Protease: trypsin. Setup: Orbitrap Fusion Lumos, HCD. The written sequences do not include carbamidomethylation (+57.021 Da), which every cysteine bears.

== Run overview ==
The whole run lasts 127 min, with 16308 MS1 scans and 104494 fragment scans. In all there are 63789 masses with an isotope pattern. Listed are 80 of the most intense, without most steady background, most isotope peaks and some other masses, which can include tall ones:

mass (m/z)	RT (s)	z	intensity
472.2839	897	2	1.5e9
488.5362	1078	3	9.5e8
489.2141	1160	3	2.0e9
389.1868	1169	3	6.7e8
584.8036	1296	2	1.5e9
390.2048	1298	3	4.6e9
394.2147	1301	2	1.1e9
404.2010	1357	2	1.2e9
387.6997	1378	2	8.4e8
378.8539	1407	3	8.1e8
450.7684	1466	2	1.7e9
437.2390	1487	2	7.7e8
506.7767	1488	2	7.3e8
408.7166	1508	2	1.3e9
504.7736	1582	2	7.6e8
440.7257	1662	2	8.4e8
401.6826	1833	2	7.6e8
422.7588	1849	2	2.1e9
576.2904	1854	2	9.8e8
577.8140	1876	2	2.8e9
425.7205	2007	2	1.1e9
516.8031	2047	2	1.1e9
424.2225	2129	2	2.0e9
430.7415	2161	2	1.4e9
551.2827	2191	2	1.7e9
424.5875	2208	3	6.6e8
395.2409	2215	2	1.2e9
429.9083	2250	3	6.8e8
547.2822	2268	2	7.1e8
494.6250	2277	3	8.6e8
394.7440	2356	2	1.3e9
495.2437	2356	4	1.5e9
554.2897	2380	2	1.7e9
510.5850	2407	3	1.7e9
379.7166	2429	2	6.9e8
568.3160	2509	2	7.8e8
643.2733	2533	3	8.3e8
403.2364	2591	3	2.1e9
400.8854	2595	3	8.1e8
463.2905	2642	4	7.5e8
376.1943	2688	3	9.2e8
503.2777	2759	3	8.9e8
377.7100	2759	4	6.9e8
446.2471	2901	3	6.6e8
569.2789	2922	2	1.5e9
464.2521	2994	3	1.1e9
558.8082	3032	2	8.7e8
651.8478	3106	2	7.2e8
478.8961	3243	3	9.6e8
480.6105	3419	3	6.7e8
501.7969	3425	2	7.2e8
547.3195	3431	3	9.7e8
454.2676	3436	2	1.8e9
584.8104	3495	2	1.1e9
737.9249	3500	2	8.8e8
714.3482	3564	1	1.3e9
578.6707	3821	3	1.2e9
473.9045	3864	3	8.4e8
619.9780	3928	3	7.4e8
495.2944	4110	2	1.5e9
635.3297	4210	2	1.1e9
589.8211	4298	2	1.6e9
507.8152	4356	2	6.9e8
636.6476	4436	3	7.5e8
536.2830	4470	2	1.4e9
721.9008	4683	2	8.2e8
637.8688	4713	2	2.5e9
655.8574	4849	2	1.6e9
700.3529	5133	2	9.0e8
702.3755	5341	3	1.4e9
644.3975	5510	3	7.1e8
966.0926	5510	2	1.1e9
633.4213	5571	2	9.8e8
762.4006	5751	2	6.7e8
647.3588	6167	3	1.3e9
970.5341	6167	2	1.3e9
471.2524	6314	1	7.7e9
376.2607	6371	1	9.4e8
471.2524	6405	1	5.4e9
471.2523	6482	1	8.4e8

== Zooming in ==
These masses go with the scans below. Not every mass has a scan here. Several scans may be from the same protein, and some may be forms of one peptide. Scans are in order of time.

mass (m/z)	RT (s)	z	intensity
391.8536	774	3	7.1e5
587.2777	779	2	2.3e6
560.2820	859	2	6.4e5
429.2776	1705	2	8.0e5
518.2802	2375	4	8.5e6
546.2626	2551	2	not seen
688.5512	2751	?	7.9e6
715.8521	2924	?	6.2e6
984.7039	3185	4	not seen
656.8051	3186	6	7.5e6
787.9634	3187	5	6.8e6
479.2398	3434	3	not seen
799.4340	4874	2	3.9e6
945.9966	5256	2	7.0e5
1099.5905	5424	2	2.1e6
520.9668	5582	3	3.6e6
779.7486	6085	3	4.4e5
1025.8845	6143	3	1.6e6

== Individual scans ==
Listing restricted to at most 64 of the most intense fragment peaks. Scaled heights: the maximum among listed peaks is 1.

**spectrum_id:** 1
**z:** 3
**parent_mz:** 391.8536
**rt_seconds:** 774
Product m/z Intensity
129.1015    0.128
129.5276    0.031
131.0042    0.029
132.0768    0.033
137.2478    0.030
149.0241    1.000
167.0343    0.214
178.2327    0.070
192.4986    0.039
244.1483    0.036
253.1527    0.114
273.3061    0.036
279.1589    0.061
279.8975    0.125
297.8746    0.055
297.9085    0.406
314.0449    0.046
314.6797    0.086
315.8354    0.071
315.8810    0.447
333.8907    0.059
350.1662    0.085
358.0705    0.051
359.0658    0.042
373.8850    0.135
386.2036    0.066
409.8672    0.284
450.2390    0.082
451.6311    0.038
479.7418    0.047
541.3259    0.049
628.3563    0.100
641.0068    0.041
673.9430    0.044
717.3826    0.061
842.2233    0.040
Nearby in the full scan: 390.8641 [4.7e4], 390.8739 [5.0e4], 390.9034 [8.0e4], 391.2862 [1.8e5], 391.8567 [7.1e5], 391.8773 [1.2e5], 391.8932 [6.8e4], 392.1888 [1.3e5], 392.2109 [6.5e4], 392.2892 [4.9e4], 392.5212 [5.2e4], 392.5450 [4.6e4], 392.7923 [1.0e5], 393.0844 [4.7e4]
Assignments:
541.3259 → y4
628.3563 → y5 +S
314.6797 → y5^2
450.2390 → y8^2 +DGV
129.1015 → y1-H2O
Possible sequences:
- NCDGVSTHRK [highly likely, 90%]

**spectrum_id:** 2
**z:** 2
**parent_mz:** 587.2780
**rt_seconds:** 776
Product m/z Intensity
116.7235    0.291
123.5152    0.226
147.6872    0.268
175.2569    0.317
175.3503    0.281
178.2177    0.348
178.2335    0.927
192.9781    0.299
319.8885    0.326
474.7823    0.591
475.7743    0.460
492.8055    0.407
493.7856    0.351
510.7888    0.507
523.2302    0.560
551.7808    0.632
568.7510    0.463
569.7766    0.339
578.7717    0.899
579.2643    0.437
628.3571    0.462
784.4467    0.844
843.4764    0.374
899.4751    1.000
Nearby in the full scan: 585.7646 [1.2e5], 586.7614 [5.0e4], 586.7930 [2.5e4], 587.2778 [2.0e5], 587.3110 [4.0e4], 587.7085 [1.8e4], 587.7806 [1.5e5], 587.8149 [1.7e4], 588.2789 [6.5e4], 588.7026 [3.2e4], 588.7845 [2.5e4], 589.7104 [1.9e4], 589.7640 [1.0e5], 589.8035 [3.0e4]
Assignments:
628.3571 → y5
784.4467 → y7 +GV
899.4751 → y8 +D
578.7717 → prec-NH3^2
Possible sequences:
- NCDGVSTHRK [highly likely, 90%]

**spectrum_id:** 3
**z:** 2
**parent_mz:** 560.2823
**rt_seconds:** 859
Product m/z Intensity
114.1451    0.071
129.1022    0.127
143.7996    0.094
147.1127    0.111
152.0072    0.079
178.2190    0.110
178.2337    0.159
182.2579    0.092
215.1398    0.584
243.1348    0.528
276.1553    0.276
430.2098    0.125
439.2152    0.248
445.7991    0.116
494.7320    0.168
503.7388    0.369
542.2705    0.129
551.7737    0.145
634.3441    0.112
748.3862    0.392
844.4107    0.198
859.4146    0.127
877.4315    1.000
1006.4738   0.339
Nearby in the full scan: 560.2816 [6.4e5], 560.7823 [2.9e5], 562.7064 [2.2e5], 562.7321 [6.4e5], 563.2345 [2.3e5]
Assignments:
147.1127 → y1 +K
276.1553 → y2 +E
634.3441 → y5 +TKE
748.3862 → y6 +N
877.4315 → y7 +E
439.2152 → y7^2
1006.4738 → y8 +E
503.7388 → y8^2
243.1348 → b2 +LE
844.4107 → b7
129.1022 → y1-H2O
859.4146 → y7-H2O
430.2098 → y7-H2O^2
494.7320 → y8-H2O^2
215.1398 → a2
551.7737 → prec-NH3^2
Possible sequences:
- LEENTKEEK [almost certain, 99%]

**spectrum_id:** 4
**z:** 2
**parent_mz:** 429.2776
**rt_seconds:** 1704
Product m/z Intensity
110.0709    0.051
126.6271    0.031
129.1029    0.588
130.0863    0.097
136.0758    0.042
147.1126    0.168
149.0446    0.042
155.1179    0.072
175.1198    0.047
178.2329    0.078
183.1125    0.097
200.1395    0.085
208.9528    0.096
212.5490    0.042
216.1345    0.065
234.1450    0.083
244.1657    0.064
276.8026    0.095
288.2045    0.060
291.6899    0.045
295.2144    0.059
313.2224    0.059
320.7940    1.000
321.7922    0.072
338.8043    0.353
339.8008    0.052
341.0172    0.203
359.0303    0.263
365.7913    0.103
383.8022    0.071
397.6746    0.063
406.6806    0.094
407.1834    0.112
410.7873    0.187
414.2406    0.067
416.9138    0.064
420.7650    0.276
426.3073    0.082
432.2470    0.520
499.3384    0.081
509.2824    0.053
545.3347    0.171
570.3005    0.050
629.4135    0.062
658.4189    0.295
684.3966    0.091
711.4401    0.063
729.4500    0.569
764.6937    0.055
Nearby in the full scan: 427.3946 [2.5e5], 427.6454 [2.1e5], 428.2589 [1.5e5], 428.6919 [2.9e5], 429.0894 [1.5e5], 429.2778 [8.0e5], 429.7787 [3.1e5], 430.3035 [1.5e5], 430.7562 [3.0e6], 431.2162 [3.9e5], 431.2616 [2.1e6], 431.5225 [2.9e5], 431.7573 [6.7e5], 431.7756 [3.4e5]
Assignments:
147.1126 → y1 +K
234.1450 → y2 +S
432.2470 → y4 +PT
545.3347 → y5 +L
658.4189 → y6 +I
729.4500 → y7 +A
200.1395 → b2 +KA
313.2224 → b3 +I
426.3073 → b4 +L
711.4401 → b7 +PTS
129.1029 → y1-H2O
130.0863 → y1-NH3
216.1345 → y2-H2O
183.1125 → b2-NH3
295.2144 → b3-H2O
420.7650 → prec-NH3^2
Possible sequences:
- KAILPTSK [almost certain, 99%]

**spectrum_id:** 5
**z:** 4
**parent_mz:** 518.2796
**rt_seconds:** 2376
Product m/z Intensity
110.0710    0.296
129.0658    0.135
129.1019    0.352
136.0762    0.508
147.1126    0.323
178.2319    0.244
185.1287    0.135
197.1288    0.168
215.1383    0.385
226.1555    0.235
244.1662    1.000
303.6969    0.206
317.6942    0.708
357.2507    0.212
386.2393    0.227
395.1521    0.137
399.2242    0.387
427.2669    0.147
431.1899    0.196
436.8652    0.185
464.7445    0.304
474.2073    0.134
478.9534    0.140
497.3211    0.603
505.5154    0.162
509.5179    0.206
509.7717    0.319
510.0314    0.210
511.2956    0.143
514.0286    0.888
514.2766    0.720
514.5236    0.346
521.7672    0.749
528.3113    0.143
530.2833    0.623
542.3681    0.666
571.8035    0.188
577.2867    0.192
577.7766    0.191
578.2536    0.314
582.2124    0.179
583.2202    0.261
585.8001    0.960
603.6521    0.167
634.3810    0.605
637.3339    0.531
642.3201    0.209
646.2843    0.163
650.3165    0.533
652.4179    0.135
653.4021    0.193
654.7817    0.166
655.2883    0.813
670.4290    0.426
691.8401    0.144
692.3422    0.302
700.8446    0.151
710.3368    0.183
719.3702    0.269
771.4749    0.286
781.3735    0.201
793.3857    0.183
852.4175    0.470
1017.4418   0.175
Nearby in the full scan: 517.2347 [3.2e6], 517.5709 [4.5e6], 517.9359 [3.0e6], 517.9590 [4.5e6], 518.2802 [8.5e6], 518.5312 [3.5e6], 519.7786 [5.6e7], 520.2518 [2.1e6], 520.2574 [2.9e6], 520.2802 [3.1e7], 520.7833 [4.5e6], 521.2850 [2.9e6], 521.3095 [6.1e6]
Assignments:
147.1126 → y1 +K
244.1662 → y2 +P
357.2507 → y3 +L
542.3681 → y5 +GK
670.4290 → y6 +Q
771.4749 → y7 +T
386.2393 → y7^2
571.8035 → y10^2 +NQE
637.3339 → y11^2 +M
497.3211 → b4
634.3810 → b5 +H
317.6942 → b5^2
399.2242 → b6^2 +Y
464.7445 → b7^2 +M
521.7672 → b8^2 +N
585.8001 → b9^2 +Q
650.3165 → b10^2 +E
700.8446 → b11^2 +T
793.3857 → b13^2 +QG
129.1019 → y1-H2O
226.1555 → y2-H2O
653.4021 → y6-NH3
577.2867 → b9-NH3^2
691.8401 → b11-H2O^2
514.0286 → prec-NH3^4
427.2669 → int(QGKL)
110.0710 → H immonium
136.0762 → Y immonium
514.2766 → prec-NH3^4 M+1
514.5236 → prec-NH3^4 M+2
Possible sequences:
- RLINHYMNQETQGKLPK [almost certain, 99%]

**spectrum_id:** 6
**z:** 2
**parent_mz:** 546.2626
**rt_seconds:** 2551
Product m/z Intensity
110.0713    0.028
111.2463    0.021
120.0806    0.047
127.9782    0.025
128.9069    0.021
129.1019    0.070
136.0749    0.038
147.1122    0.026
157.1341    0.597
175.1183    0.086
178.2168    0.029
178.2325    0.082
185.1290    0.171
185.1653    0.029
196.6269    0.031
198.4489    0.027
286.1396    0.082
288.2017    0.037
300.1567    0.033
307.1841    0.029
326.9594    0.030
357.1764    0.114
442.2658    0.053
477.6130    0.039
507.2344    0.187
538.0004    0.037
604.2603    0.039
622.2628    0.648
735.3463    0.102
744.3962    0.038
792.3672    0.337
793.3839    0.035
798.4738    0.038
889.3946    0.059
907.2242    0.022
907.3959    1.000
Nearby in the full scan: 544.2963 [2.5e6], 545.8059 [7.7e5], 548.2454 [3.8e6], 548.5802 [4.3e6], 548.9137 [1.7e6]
Assignments:
175.1183 → y1 +R
507.2344 → y4 +SNM
622.2628 → y5 +N(deam)
735.3463 → y6 +L
792.3672 → y7 +G
907.3959 → y8 +D
185.1290 → b2 +AI
300.1567 → b3 +D
357.1764 → b4 +G
157.1341 → a2
286.1396 → int(IDG)
Possible sequences:
- AIDGLN(deam)SNMR [almost certain, 99%]

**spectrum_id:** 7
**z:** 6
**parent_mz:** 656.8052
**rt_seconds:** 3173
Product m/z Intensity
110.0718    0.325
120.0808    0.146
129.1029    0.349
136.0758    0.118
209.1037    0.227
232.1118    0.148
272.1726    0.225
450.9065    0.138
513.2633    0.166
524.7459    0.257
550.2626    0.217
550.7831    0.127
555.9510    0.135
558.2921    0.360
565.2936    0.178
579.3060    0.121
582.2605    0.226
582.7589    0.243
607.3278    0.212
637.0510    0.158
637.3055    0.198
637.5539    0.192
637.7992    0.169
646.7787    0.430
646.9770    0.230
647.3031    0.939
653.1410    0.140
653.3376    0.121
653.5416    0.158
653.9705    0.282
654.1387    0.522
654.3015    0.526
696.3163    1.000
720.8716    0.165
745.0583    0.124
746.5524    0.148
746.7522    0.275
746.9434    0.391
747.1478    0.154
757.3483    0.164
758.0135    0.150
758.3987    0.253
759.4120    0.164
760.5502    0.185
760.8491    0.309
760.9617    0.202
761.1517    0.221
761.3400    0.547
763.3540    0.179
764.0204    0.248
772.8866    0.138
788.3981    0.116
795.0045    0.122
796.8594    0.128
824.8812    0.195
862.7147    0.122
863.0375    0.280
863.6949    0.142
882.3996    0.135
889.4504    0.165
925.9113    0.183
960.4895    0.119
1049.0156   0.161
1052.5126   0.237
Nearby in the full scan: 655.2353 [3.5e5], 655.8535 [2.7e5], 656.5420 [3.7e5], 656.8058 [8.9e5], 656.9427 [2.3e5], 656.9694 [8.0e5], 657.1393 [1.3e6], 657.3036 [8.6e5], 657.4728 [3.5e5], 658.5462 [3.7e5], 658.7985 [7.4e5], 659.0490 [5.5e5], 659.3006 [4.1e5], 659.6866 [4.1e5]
Assignments:
524.7459 → y8^2
582.2605 → y9^2 +D
646.7787 → y10^2 +E
696.3163 → y11^2 +V
760.8491 → y12^2 +E
824.8812 → y13^2 +K
550.2626 → y13^3
882.3996 → y14^2 +D
925.9113 → y15^2 +S
862.7147 → y21^3
209.1037 → b2 +HA
607.3278 → b10^2
450.9065 → b11^3 +H
646.9770 → b16^3
763.3540 → b19^3 +FSD
653.9705 → prec-NH3^6
654.3015 → int(PSQFHG)
110.0718 → H immonium
120.0808 → F immonium
136.0758 → Y immonium
582.7589 → y9^2 M+1
654.1387 → prec-NH3^6 M+1
Possible sequences:
- HAYLIRPSQFHGEQCNFSDKEVEDCVSNRPCR [highly likely, 90%]

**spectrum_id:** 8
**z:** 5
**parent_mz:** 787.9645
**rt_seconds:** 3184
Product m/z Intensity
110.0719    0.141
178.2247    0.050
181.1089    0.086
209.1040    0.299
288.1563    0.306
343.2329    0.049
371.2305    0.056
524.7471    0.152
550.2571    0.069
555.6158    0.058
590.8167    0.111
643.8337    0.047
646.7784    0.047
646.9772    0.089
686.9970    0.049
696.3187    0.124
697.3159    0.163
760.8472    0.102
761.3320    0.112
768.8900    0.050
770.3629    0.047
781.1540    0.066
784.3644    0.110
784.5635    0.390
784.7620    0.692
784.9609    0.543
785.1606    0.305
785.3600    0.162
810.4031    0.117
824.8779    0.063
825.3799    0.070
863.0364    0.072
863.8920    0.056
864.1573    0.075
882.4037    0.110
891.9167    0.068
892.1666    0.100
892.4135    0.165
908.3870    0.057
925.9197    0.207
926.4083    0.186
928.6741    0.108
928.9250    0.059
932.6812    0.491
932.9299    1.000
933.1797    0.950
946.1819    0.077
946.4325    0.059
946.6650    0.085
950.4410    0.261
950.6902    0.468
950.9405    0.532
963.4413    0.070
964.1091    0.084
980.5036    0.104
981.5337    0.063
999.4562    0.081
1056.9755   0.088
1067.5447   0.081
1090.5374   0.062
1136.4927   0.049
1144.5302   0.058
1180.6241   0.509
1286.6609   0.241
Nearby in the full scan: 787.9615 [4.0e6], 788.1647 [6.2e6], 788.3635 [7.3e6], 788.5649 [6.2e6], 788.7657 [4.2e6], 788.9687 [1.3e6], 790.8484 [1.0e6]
Same neutral mass as scan 7, at another charge and at about the same time. The peaks in common include scan 7's y8^2, y10^2, y11^2, y12^2, y13^2, y13^3, y14^2 and y15^2.
Assignments:
524.7471 → y8^2
646.7784 → y10^2 +ED
696.3187 → y11^2 +V
760.8472 → y12^2 +E
824.8779 → y13^2 +K
550.2571 → y13^3
882.4037 → y14^2 +D
925.9197 → y15^2 +S
999.4562 → y16^2 +F
1136.4927 → y18^2 +CN
908.3870 → y22^3
209.1040 → b2 +HA
768.8900 → b13^2
555.6158 → b14^3 +Q
646.9772 → b16^3 +CN
1144.5302 → b19^2 +FSD
963.4413 → b24^3
181.1089 → a2
784.3644 → prec-H2O^5
784.5635 → prec-NH3^5
110.0719 → H immonium
784.7620 → prec-NH3^5 M+1
784.9609 → prec-NH3^5 M+2
785.1606 → prec-NH3^5 M+3
825.3799 → y13^2 M+1
Possible sequences:
- HAYLIRPSQFHGEQCNFSDKEVEDCVSNRPCR [highly likely, 90%]

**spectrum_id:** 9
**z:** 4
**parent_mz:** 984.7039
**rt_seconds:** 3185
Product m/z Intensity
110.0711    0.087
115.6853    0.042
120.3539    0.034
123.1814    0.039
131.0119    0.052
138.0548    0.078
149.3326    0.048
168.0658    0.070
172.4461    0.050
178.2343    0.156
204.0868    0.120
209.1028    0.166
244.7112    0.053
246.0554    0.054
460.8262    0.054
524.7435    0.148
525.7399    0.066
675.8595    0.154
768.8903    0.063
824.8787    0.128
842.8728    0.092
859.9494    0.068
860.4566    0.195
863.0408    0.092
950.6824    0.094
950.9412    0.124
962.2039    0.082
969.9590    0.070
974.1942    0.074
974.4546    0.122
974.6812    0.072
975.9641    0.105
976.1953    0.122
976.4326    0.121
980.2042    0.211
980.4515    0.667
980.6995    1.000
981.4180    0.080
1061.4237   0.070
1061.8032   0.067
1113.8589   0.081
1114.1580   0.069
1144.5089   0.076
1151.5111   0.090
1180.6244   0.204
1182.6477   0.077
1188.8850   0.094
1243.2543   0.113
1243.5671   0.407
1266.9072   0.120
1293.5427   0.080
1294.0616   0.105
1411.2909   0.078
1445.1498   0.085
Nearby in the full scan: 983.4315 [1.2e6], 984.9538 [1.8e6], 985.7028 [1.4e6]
The same neutral mass as scan 8, at another charge and at about the same time. Shared peaks include scan 8's b2, b13^2, b19^2, y8^2 and y13^2.
Assignments:
524.7435 → y8^2
824.8787 → y13^2
1293.5427 → y21^2
1188.8850 → y29^3
1243.2543 → y30^3 +Y
1266.9072 → y31^3 +A
209.1028 → b2 +HA
675.8595 → b11^2
768.8903 → b13^2 +GE
969.9590 → b16^2 +QCN
1144.5089 → b19^2 +FSD
980.2042 → prec-H2O^4
980.4515 → prec-NH3^4
110.0711 → H immonium
980.6995 → prec-NH3^4 M+1
Possible sequences:
- HAYLIRPSQFHGEQCNFSDKEVEDCVSNRPCR [highly likely, 90%]

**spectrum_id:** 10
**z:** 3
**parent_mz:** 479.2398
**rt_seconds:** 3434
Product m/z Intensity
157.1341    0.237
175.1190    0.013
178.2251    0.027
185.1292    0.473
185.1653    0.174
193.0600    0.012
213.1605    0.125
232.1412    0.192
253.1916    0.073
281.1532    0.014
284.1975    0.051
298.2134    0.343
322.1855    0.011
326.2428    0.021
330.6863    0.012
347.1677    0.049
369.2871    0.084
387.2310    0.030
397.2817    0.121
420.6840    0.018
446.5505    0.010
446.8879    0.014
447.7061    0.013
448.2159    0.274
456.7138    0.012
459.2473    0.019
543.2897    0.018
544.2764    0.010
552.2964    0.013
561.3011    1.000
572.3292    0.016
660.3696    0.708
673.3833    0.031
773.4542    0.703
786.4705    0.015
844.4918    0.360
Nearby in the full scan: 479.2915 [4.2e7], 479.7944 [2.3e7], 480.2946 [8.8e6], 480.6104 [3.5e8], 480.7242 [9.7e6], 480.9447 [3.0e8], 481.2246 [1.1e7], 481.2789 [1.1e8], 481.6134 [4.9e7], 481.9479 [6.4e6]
Assignments:
175.1190 → y1 +R
322.1855 → y2 +F
459.2473 → y3 +H
572.3292 → y4 +L
673.3833 → y5 +T
786.4705 → y6 +L
552.2964 → y9^2 +DTT
543.2897 → y9-H2O^2
Possible sequences:
- NM(ox)ADTTLTLHFR [highly likely, 90%]
Apparently also in the isolation window: IALVITDGR, charge 2, m/z 479.29; its peaks: b2 185.1292, y2 232.1412, b3 298.2134, y3 347.1677, b4 397.2817, y4 448.2159, y5 561.3011, y6 660.3696, y7 773.4542, y8 844.4918

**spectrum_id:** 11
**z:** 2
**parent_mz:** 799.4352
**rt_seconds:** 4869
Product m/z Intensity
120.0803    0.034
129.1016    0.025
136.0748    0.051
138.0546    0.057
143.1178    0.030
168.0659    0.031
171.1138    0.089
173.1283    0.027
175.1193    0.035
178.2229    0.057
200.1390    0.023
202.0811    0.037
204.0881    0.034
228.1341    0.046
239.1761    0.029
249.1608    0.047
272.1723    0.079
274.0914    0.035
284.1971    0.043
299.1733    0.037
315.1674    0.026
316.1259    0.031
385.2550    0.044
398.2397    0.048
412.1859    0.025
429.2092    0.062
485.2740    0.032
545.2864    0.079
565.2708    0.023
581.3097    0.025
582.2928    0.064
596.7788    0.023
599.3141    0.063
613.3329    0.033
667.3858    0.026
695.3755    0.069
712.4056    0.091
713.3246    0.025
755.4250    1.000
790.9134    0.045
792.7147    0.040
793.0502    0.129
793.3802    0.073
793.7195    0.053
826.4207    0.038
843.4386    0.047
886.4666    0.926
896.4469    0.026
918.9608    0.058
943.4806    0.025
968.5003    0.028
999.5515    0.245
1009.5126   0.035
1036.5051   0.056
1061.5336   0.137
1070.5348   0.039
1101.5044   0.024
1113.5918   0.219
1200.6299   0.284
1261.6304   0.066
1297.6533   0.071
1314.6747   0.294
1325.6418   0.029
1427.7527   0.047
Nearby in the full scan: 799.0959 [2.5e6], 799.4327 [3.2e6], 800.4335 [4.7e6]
Assignments:
175.1193 → y1 +R
272.1723 → y2 +P
385.2550 → y3 +L
545.2864 → y4 +C
755.4250 → y6 +PI
886.4666 → y7 +M
999.5515 → y8 +I
1113.5918 → y9 +N
1200.6299 → y10 +S
1314.6747 → y11 +N
1427.7527 → y12 +I
171.1138 → b2 +VA
284.1971 → b3 +I
398.2397 → b4 +N
485.2740 → b5 +S
599.3141 → b6 +N
712.4056 → b7 +I
843.4386 → b8 +M
1297.6533 → y11-NH3
581.3097 → b6-H2O
582.2928 → b6-NH3
695.3755 → b7-NH3
826.4207 → b8-NH3
143.1178 → a2
790.9134 → prec-NH3^2
200.1390 → int(IN-CO)
202.0811 → int(NS)
228.1341 → int(IN)
299.1733 → int(AIN)
315.1674 → int(INS)
316.1259 → int(NSN)
429.2092 → int(INSN)
Possible sequences:
- VAINSNIMPICLPR [almost certain, 99%]

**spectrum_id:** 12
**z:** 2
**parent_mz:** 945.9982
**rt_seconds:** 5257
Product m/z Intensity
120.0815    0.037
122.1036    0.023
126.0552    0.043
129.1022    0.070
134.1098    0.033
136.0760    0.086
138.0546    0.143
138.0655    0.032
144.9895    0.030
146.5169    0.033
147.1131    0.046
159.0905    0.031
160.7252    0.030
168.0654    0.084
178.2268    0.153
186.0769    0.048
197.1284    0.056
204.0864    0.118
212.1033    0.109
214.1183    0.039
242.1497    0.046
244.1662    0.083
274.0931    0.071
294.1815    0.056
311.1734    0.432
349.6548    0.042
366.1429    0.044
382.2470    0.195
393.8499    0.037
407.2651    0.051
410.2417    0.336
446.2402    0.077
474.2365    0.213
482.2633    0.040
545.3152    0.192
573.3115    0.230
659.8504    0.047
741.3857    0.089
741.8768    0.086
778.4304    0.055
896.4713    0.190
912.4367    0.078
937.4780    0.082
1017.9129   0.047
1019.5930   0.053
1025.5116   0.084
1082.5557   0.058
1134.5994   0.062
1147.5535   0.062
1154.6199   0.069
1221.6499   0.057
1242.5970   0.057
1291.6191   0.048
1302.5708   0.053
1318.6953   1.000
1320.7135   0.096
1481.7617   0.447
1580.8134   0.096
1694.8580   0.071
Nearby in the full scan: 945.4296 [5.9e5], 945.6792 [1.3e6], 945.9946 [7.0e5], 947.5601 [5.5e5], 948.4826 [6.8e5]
Assignments:
147.1131 → y1 +K
294.1815 → y2 +F
407.2651 → y3 +L
778.4304 → y6 +EIE
1019.5930 → y8 +QL
1134.5994 → y9 +D
1221.6499 → y10 +S
1318.6953 → y11 +P
659.8504 → y11^2
1481.7617 → y12 +Y
741.3857 → y12^2
1580.8134 → y13 +V
1694.8580 → y14 +N
896.4713 → y15^2 +P
197.1284 → b2 +VP
311.1734 → b3 +N
410.2417 → b4 +V
573.3115 → b5 +Y
1242.5970 → b11
129.1022 → y1-H2O
382.2470 → a4
937.4780 → prec-NH3^2
212.1033 → int(PN)
214.1183 → int(NV)
242.1497 → int(QL)
474.2365 → int(PNVY)
120.0815 → F immonium
136.0760 → Y immonium
Possible sequences:
- VPNVYPSDQLEIELFK [almost certain, 99%]

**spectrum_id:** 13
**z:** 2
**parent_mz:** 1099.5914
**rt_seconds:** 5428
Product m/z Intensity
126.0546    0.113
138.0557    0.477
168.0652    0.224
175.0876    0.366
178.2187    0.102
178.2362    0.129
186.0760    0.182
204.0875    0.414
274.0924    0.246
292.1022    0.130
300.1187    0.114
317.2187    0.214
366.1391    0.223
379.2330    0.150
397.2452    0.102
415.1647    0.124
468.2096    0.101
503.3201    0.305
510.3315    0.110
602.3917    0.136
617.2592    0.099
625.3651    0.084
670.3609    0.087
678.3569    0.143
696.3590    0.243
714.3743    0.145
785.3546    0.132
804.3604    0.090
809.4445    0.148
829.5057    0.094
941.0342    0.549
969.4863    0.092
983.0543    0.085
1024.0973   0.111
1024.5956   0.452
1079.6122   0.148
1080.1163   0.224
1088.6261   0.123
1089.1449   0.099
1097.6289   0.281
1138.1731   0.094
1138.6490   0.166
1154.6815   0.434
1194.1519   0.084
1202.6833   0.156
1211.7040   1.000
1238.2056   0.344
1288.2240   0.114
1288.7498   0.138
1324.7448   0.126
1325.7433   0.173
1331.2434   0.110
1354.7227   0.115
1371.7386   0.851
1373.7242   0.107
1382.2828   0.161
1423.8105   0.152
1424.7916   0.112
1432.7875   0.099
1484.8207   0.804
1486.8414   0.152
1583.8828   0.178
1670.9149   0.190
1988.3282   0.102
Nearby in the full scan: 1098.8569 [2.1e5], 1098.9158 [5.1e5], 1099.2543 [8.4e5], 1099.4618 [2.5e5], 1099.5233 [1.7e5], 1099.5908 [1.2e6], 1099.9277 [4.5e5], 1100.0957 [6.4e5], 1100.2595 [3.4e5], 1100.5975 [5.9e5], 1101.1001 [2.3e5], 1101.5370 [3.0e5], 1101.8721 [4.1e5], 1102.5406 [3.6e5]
Assignments:
317.2187 → y3 +GIK
503.3201 → y5 +SV
602.3917 → y6 +V
829.5057 → y8 +QV
1154.6815 → y11 +PDI
1211.7040 → y12 +G
1371.7386 → y13 +C
1484.8207 → y14 +L
1583.8828 → y15 +V
1670.9149 → y16 +S
941.0342 → y18^2 +PL
714.3743 → b7
1354.7227 → y13-NH3
983.0543 → y19-NH3^2
300.1187 → b3-H2O
696.3590 → b7-H2O
809.4445 → b8-H2O
969.4863 → b9-H2O
397.2452 → int(PLSV)
510.3315 → int(PLSVL)
670.3609 → int(PLSVLC)
Possible sequences:
- DTTPLSVLCGPDIQVVSVGIK [almost certain, 99%]

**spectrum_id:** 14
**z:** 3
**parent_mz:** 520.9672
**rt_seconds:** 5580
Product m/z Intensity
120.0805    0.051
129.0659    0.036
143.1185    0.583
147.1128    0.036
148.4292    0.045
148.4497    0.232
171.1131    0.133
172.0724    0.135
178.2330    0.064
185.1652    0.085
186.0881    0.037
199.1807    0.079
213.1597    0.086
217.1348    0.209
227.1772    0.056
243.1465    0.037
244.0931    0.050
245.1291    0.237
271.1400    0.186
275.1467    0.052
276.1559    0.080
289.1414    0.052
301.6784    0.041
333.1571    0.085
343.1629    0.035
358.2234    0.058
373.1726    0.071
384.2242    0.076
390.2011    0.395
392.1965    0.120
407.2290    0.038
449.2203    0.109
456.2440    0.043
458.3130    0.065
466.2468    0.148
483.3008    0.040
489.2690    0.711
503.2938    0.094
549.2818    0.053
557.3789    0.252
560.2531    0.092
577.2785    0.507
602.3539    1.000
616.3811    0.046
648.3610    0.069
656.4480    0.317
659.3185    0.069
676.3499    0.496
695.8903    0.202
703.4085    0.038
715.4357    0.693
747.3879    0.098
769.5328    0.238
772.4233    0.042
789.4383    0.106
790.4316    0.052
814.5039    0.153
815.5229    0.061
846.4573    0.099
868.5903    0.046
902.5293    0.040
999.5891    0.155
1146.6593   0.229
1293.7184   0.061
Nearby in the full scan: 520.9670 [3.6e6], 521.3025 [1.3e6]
Assignments:
147.1128 → y1 +K
276.1559 → y2 +E
390.2011 → y3 +N
489.2690 → y4 +V
602.3539 → y5 +L
301.6784 → y5^2
715.4357 → y6 +L
358.2234 → y6^2
814.5039 → y7 +V
999.5891 → y9 +GQ
1146.6593 → y10 +F
1293.7184 → y11 +F
695.8903 → y12^2 +P
171.1131 → b2 +GL
747.3879 → b7
846.4573 → b8 +V
373.1726 → y3-NH3
143.1185 → a2
185.1652 → int(VL-CO)
186.0881 → int(GQ)
199.1807 → int(LL-CO)
213.1597 → int(VL)
217.1348 → int(PF-CO)
227.1772 → int(LL)
244.0931 → int(NE)
245.1291 → int(PF)
333.1571 → int(FGQ)
343.1629 → int(VNE)
392.1965 → int(PFF)
449.2203 → int(PFFG)
456.2440 → int(LVNE)
577.2785 → int(PFFGQ)
676.3499 → int(PFFGQV)
120.0805 → F immonium
Possible sequences:
- GLPFFGQVLLVNEK [almost certain, 99%]

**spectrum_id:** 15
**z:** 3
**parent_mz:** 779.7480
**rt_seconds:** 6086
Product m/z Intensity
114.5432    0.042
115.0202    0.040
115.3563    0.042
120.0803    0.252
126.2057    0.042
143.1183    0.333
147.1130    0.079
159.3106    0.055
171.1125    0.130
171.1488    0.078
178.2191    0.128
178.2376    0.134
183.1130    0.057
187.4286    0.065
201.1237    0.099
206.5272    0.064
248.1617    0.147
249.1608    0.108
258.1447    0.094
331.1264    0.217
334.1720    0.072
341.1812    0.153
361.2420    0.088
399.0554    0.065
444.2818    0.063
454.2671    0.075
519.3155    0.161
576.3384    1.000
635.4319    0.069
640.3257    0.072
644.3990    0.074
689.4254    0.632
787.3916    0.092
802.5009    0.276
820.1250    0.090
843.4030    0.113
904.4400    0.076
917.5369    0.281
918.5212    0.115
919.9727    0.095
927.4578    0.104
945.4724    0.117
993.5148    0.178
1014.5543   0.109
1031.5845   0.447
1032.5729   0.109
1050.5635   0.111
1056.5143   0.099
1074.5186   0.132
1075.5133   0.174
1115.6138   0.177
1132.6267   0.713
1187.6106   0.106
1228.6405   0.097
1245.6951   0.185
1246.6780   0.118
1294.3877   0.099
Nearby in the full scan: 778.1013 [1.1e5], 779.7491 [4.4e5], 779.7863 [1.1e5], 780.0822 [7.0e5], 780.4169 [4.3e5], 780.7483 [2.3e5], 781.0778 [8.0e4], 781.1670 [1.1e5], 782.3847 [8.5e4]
Assignments:
147.1130 → y1 +K
248.1617 → y2 +T
361.2420 → y3 +L
519.3155 → y5 +SA
576.3384 → y6 +G
689.4254 → y7 +L
802.5009 → y8 +L
917.5369 → y9 +D
1031.5845 → y10 +N
1132.6267 → y11 +T
1245.6951 → y12 +I
171.1125 → b2 +GI
258.1447 → b3 +S
787.3916 → b8
1014.5543 → y10-NH3
1115.6138 → y11-NH3
341.1812 → b4-H2O
454.2671 → b5-H2O
640.3257 → b7-H2O
927.4578 → b10-H2O
1074.5186 → b11-H2O
1187.6106 → b12-H2O
143.1183 → a2
183.1130 → int(IS-H2O)
201.1237 → int(IS)
331.1264 → int(TND)
120.0803 → F immonium
1075.5133 → b11-H2O M+1
Possible sequences:
- GISTLDAEASFITNDLLGSALTK [almost certain, 99%]

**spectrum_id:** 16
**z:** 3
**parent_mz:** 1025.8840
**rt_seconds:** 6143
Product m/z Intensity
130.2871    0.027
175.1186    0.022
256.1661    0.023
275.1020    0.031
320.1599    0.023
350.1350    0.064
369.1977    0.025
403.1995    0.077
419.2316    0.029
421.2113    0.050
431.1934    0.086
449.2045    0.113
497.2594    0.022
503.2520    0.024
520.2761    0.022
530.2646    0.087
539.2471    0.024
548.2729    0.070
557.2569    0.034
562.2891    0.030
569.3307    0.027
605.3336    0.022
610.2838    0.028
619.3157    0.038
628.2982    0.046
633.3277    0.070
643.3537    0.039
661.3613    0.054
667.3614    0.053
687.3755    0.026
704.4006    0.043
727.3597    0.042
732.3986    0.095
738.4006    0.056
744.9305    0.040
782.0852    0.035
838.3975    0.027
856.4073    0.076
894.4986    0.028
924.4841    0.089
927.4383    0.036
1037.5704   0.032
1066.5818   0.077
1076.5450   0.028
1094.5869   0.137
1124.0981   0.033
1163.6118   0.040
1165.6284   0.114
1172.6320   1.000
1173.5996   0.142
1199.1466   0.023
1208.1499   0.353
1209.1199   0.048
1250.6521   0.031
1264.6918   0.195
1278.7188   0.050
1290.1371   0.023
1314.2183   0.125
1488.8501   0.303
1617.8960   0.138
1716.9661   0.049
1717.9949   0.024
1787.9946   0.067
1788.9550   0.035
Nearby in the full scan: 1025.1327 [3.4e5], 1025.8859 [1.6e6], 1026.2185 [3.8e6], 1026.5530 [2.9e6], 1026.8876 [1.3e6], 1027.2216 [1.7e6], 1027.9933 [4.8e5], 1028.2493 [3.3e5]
Assignments:
175.1186 → y1 +R
369.1977 → y3 +GH
497.2594 → y4 +Q
667.3614 → y6 +GL
738.4006 → y7 +A
924.4841 → y8 +W
1037.5704 → y9 +L
1094.5869 → y10 +G
1165.6284 → y11 +A
1278.7188 → y12 +L
1488.8501 → y14 +PL
744.9305 → y14^2
1617.8960 → y15 +E
1716.9661 → y16 +V
1787.9946 → y17 +A
894.4986 → y17^2
1066.5818 → y21^2
1124.0981 → y22^2 +D
1172.6320 → y23^2 +P
1208.1499 → y24^2 +A
1264.6918 → y25^2 +L
1314.2183 → y26^2 +V
350.1350 → b3 +EYG
449.2045 → b4 +V
548.2729 → b5 +V
661.3613 → b6 +L
732.3986 → b7 +A
1163.6118 → y23-H2O^2
1199.1466 → y24-H2O^2
275.1020 → b2-H2O
431.1934 → b4-H2O
530.2646 → b5-H2O
643.3537 → b6-H2O
421.2113 → a4
520.2761 → a5
704.4006 → a7
256.1661 → int(GVV)
320.1599 → int(YGV)
419.2316 → int(YGVV)
557.2569 → int(PDGSTV)
Possible sequences:
- EYGVVLAPDGSTVAVEPLLAGLWAGLQGHR [almost certain, 99%]

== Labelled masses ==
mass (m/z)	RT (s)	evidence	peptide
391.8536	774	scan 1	NCDGVSTHRK
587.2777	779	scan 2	NCDGVSTHRK
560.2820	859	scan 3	LEENTKEEK
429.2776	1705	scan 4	KAILPTSK
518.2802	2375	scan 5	RLINHYMNQETQGKLPK
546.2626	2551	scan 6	AIDGLN(deam)SNMR
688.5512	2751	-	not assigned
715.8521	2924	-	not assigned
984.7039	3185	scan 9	HAYLIRPSQFHGEQCNFSDKEVEDCVSNRPCR
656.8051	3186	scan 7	HAYLIRPSQFHGEQCNFSDKEVEDCVSNRPCR
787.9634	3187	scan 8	HAYLIRPSQFHGEQCNFSDKEVEDCVSNRPCR
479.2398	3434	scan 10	NM(ox)ADTTLTLHFR
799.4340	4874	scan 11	VAINSNIMPICLPR
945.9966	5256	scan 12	VPNVYPSDQLEIELFK
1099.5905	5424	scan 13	DTTPLSVLCGPDIQVVSVGIK
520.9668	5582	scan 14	GLPFFGQVLLVNEK
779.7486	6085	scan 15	GISTLDAEASFITNDLLGSALTK
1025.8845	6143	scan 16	EYGVVLAPDGSTVAVEPLLAGLWAGLQGHR